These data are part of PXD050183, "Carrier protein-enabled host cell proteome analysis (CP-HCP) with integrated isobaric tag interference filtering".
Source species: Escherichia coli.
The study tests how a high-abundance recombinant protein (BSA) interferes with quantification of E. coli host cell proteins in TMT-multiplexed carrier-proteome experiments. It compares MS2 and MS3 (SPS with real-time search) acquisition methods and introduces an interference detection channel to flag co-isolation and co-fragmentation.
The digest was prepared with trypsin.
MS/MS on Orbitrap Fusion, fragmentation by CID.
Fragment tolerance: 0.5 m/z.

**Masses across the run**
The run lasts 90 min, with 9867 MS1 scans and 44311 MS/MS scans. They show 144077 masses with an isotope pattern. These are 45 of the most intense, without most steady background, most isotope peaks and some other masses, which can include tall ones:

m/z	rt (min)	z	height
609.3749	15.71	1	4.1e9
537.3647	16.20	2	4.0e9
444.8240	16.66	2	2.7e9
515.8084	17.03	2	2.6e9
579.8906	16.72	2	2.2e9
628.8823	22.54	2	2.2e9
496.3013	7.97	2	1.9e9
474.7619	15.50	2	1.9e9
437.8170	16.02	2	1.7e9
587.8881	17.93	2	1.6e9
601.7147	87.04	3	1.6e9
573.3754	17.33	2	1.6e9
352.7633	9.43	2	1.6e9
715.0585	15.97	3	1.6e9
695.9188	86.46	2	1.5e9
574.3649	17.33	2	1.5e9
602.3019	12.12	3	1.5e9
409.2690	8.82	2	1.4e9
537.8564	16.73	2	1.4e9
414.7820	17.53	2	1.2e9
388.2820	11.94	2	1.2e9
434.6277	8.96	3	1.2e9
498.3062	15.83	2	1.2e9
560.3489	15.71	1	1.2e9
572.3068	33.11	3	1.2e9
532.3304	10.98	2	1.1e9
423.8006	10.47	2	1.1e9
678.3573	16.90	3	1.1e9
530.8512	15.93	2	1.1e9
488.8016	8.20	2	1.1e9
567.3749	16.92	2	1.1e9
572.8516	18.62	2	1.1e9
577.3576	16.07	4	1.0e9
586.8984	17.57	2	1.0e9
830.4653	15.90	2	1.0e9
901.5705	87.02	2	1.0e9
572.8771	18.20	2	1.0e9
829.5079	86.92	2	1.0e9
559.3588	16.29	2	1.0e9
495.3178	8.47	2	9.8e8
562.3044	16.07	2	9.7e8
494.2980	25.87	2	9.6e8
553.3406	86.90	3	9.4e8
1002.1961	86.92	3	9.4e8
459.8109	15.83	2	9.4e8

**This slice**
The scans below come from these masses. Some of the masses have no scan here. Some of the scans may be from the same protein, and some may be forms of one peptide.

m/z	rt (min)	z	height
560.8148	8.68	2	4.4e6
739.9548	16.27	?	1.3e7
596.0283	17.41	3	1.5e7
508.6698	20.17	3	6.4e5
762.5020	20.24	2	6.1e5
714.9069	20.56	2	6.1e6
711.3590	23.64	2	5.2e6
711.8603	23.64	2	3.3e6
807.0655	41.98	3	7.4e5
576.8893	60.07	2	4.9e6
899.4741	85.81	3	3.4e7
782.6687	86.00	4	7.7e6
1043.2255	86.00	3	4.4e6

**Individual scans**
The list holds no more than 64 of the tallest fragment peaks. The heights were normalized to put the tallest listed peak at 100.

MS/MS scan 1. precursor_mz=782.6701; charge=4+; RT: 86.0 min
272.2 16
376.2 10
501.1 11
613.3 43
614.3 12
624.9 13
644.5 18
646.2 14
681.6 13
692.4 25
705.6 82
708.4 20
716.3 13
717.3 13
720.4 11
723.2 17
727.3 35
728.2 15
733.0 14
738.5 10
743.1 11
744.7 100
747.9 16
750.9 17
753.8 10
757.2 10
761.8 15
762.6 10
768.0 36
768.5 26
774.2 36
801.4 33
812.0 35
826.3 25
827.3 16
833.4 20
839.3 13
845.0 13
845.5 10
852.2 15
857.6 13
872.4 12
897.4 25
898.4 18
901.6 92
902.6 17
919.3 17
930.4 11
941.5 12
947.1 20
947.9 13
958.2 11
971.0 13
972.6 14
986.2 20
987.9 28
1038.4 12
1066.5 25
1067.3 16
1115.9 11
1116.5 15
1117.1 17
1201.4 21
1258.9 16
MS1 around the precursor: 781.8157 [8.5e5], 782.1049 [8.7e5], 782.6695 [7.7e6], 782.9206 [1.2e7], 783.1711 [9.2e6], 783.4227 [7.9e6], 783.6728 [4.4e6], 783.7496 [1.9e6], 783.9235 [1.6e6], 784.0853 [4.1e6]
Top hit: [TMT6plex]-DYLVVATTRPETLLGDTGVAVNPEDPR - near certain, 99%
Annotation: y(2) (272.2) | y(5) (613.3) | y(6) (727.3) | y(7) (826.3) | y(8) (897.4) | b(9) 2+ (624.9) | b(13) 2+ (845.0) | b(14) 2+ (901.6) | b(15) 2+ (930.4) | b(16) 2+ (987.9) | b(17) 2+ (1038.4) | b(18) 2+ (1066.5) | b(19) 2+ (1116.5) | b(21) 2+ (1201.4) | y(15)-H2O 2+ (768.0) | b(5)-H2O (801.4) | b(6)-H2O (872.4) | b(4) or y(14) 2+ (720.4) | y(5) isotope (614.3) | y(6) isotope (728.2) | y(8) isotope (898.4)

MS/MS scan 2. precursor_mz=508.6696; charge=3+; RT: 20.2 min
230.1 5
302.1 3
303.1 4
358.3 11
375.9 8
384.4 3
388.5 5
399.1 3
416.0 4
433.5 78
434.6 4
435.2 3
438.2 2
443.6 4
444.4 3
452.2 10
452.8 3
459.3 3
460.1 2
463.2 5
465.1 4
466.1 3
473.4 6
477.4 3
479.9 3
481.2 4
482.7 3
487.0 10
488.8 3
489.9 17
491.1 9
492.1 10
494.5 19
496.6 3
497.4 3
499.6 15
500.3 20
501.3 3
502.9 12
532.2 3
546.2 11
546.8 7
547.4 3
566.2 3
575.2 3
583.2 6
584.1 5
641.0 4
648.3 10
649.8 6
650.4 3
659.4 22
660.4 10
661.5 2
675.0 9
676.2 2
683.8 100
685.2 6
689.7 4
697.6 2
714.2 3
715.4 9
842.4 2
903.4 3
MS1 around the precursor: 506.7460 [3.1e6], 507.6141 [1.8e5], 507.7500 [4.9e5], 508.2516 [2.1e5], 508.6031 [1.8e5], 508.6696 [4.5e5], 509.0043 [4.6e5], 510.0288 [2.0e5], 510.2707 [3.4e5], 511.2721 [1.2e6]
Top hit: [TMT6plex]-YK[TMT6plex]DLIGK[TMT6plex] - very likely, 95%
Annotation: y(3) (546.2) | y(4) (659.4) | b(4) 2+ (489.9) | y(1)-H2O (358.3) | b(2) 2+ or y(1) (375.9) | b(3) 2+ or y(2) (433.5) | parent-H2O 3+ (502.9) | y(4) isotope (660.4)

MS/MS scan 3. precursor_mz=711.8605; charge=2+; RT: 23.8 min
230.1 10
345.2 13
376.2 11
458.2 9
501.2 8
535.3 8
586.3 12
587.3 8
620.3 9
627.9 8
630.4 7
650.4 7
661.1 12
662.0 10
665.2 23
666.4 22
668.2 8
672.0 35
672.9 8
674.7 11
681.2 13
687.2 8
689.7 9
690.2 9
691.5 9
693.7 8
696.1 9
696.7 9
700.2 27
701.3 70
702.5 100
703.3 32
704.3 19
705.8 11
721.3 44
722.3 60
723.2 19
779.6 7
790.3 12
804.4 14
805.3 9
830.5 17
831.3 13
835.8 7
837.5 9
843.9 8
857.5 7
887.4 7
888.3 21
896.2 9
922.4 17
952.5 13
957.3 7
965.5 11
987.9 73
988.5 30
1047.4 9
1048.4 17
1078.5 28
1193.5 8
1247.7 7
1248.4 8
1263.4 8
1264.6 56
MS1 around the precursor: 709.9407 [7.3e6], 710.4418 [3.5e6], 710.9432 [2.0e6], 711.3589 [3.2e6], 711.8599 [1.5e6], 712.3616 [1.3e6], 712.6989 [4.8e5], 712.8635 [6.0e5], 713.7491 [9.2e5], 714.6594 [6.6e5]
Top hit: [TMT6plex]-DIQDWC[Carbamidomethyl]ISR picked at isotope +1 - likely, 80%; else [TMT6plex]-DIQ[Deamidated]DWC[Carbamidomethyl]ISR - long shot, 15%
Deamidation and a 13C precursor both add about 1 Da.
Annotation (top candidate): y(4) (535.3) | y(5) (721.3) | b(1) (345.2) | b(2) (458.2) | b(3) (586.3) | b(4) (701.3) | b(5) (887.4) | b(6) (1047.4) | b(8) (1247.7) | parent-H2O 2+ (702.5)

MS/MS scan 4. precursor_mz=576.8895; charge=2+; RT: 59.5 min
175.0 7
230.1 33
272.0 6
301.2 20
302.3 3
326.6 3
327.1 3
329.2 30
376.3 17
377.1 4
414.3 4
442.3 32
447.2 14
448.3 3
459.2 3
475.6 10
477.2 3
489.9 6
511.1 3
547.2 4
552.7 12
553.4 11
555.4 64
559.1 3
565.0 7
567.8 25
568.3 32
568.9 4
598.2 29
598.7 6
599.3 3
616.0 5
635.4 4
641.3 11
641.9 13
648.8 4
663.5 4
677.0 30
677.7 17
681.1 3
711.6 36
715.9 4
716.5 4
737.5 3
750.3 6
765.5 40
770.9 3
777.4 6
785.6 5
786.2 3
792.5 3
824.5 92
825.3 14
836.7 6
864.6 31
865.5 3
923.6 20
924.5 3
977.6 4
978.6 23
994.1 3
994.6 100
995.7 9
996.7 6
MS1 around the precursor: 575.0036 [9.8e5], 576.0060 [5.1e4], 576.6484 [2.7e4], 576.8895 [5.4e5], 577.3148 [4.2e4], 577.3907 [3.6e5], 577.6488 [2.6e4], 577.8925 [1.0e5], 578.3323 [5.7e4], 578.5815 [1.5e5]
Top hit: [TMT6plex]-VILPLVNR - near certain, 99%
Annotation: y(1) (175.0) | y(5) (598.2) | y(6) (711.6) | y(7) (824.5) | b(1) (329.2) | b(2) (442.3) | b(3) (555.4) | b(5) (765.5) | b(6) (864.6) | b(7) (978.6) | a(1) (301.2) | a(2) (414.3) | a(5) (737.5) | parent-H2O 2+ (568.3) | y(7) isotope (825.3) | b(6) isotope (865.5)

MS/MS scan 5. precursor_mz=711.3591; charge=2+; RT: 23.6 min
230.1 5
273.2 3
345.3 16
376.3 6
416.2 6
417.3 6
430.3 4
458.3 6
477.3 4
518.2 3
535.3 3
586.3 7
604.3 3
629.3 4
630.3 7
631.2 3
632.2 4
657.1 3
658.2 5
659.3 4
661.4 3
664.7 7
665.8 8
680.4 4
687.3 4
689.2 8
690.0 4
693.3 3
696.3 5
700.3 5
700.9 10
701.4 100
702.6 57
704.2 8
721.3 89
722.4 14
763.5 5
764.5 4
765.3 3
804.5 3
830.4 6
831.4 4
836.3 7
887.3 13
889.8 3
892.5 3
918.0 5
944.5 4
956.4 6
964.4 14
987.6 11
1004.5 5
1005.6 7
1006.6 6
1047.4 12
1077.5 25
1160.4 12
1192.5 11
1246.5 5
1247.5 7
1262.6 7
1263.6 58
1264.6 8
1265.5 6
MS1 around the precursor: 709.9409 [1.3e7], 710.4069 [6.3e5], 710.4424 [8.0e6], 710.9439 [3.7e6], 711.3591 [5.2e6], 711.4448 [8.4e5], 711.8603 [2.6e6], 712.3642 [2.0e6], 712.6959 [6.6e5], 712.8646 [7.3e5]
Top hit: [TMT6plex]-DIQDWC[Carbamidomethyl]ISR - near certain, 99%
Annotation: y(4) (535.3) | y(5) (721.3) | y(6) (836.3) | y(7) (964.4) | y(8) (1077.5) | b(1) (345.3) | b(2) (458.3) | b(3) (586.3) | b(4) (701.4) | b(5) (887.3) | b(6) (1047.4) | b(7) (1160.4) | b(8) (1247.5) | y(4)-NH3 (518.2) | y(5)-NH3 (704.2) | a(2) (430.3) | y(5) isotope (722.4)

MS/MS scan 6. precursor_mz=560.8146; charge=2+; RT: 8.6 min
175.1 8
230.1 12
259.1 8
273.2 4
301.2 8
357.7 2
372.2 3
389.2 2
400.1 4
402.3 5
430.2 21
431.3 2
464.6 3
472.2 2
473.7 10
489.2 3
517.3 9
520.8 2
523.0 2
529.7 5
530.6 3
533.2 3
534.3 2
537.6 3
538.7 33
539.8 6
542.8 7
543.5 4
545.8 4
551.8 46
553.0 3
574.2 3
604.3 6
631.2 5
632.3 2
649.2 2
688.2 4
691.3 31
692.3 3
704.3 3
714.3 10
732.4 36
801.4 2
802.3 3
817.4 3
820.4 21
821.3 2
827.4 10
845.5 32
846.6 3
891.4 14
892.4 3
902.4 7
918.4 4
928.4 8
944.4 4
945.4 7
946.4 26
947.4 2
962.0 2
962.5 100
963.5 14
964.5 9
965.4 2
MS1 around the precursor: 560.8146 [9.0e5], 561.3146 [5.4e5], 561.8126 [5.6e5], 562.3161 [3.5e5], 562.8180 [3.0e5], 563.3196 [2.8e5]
Top hit: [TMT6plex]-AESGGTITR - near certain, 99%
Annotation: y(1) (175.1) | y(3) (389.2) | y(6) (604.3) | y(7) (691.3) | y(8) (820.4) | b(1) (301.2) | b(2) (430.2) | b(3) (517.3) | b(6) (732.4) | b(7) (845.5) | b(8) (946.4) | y(2)-NH3 (259.1) | y(3)-NH3 (372.2) | y(8)-H2O (802.3) | b(6)-H2O (714.3) | b(7)-H2O (827.4) | b(8)-H2O (928.4) | a(1) (273.2) | a(2) (402.3) | a(3) (489.2) | a(6) (704.3) | a(7) (817.4) | parent-H2O 2+ (551.8) | b(2) isotope (431.3) | y(7) isotope (692.3) | y(8) isotope (821.3) | b(7) isotope (846.6) | b(8) isotope (947.4)

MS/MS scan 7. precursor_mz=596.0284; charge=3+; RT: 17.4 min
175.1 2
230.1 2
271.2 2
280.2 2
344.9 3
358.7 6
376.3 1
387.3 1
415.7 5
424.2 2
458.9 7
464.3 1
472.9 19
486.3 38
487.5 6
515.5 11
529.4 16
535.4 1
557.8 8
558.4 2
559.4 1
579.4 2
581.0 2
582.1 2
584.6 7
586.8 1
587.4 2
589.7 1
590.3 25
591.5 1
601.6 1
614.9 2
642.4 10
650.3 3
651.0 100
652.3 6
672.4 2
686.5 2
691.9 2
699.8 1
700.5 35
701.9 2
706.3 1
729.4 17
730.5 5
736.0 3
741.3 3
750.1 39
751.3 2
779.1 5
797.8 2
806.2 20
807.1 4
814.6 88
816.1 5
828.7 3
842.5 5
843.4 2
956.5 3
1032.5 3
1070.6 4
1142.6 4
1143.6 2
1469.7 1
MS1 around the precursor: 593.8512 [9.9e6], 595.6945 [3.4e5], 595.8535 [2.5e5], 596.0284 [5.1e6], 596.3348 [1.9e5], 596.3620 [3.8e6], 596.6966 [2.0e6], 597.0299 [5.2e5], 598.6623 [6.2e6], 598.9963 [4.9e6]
Top hit: [TMT6plex]-K[TMT6plex]ENNLGADVVLR - near certain, 99%
Annotation: y(1) (175.1) | y(4) (486.3) | y(6) (672.4) | y(7) (729.4) | y(8) (842.5) | y(9) (956.5) | y(10) (1070.6) | b(2) 2+ (358.7) | b(3) 2+ (415.7) | b(4) 2+ (472.9) | b(5) 2+ (529.4) | b(6) 2+ (557.8) | b(8) 2+ (651.0) | b(9) 2+ (700.5) | b(10) 2+ (750.1) | b(11) 2+ (806.2) | parent-H2O 3+ (590.3) | y(4) isotope (487.5) | y(7) isotope (730.5) | y(8) isotope (843.4)

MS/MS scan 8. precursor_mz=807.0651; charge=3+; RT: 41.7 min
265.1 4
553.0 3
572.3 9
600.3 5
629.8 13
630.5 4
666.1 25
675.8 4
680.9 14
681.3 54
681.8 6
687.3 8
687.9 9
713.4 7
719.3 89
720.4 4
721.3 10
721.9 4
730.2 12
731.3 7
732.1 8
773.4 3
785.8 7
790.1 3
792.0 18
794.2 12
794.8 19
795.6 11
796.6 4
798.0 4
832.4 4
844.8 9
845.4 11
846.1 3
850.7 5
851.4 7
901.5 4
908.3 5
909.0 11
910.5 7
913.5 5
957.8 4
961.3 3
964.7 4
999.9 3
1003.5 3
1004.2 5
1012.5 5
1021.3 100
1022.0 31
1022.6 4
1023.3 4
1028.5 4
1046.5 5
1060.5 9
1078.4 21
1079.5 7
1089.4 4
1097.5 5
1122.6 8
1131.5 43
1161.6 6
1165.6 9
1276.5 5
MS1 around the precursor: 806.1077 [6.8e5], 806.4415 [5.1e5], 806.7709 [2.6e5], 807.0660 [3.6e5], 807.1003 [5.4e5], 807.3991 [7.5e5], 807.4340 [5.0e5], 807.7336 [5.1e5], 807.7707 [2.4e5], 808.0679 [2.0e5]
Top hit: TYNPQDIEQPLYEHWEK[TMT6plex] - near certain, 99%
Annotation: y(8) 2+ (666.1) | y(9) 2+ (730.2) | y(10) 2+ (794.8) | y(14) 2+ (1021.3) | y(14) 3+ (681.3) | y(15) 2+ (1078.4) | b(2) (265.1) | b(6) (719.3) | b(7) (832.4) | b(8) (961.3) | b(9) (1089.4) | b(12) 2+ (732.1) | b(16) 2+ (1022.0) | y(9)-H2O 2+ or y(9)-NH3 2+ (721.3) | b(6) isotope (720.4)

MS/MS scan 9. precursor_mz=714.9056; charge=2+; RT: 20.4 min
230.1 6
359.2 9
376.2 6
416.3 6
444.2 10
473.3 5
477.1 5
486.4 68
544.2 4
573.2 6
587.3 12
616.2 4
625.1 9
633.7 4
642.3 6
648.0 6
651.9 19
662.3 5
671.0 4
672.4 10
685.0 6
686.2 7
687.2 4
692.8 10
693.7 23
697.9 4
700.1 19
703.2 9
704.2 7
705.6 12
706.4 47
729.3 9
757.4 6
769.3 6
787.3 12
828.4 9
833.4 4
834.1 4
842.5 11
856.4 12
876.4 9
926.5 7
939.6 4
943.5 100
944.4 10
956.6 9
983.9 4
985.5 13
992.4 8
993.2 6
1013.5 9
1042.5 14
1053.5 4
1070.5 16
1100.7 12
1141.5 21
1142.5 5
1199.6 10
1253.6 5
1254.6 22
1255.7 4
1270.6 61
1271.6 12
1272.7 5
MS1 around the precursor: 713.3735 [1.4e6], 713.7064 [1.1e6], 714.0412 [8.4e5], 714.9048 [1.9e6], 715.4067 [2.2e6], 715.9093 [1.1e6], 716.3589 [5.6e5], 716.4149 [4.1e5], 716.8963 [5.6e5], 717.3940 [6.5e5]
Against scan 7, this peptide measures about 357.27 Da lighter. Shared peaks include that scan's y(4), y(6), y(7), y(8), y(9) and y(10).
Top hit: [TMT6plex]-ENNLGADVVLR - near certain, 99%
Annotation: y(4) (486.4) | y(6) (672.4) | y(7) (729.3) | y(8) (842.5) | y(9) (956.6) | y(10) (1070.5) | b(1) (359.2) | b(2) (473.3) | b(3) (587.3) | b(5) (757.4) | b(6) (828.4) | b(7) (943.5) | b(8) (1042.5) | b(9) (1141.5) | b(10) (1254.6) | y(9)-NH3 (939.6) | y(10)-NH3 (1053.5) | b(7)-NH3 (926.5) | b(7) isotope (944.4) | b(9) isotope (1142.5) | b(10) isotope (1255.7)

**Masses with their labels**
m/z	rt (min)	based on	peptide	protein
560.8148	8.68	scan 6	[TMT6plex]-AESGGTITR	valS
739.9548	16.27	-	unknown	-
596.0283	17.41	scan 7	[TMT6plex]-K[TMT6plex]ENNLGADVVLR	valS
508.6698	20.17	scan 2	[TMT6plex]-YK[TMT6plex]DLIGK[TMT6plex]	valS (or a close relative)
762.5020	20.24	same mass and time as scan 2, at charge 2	[TMT6plex]-YK[TMT6plex]DLIGK[TMT6plex]	valS (or a close relative)
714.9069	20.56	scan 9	[TMT6plex]-ENNLGADVVLR	valS
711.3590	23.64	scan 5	[TMT6plex]-DIQDWC[Carbamidomethyl]ISR	valS
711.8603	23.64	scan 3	[TMT6plex]-DIQDWC[Carbamidomethyl]ISR picked at isotope +1 (uncertain)	valS
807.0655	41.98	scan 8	TYNPQDIEQPLYEHWEK[TMT6plex]	valS
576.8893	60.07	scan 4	[TMT6plex]-VILPLVNR	valS
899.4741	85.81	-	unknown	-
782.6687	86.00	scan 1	[TMT6plex]-DYLVVATTRPETLLGDTGVAVNPEDPR	valS
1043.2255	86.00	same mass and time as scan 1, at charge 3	[TMT6plex]-DYLVVATTRPETLLGDTGVAVNPEDPR	valS

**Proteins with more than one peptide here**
- Scans 1, 2, 3, 4, 5, 6, 7, 8 and 9: 8 peptides of Valine--tRNA ligase (valS, P07118). These scans cover residues 4-20, 119-127, 215-248, 250-257, 419-427 and 456-467 of its 951 residues. 1 of the peptides could also come from a close relative.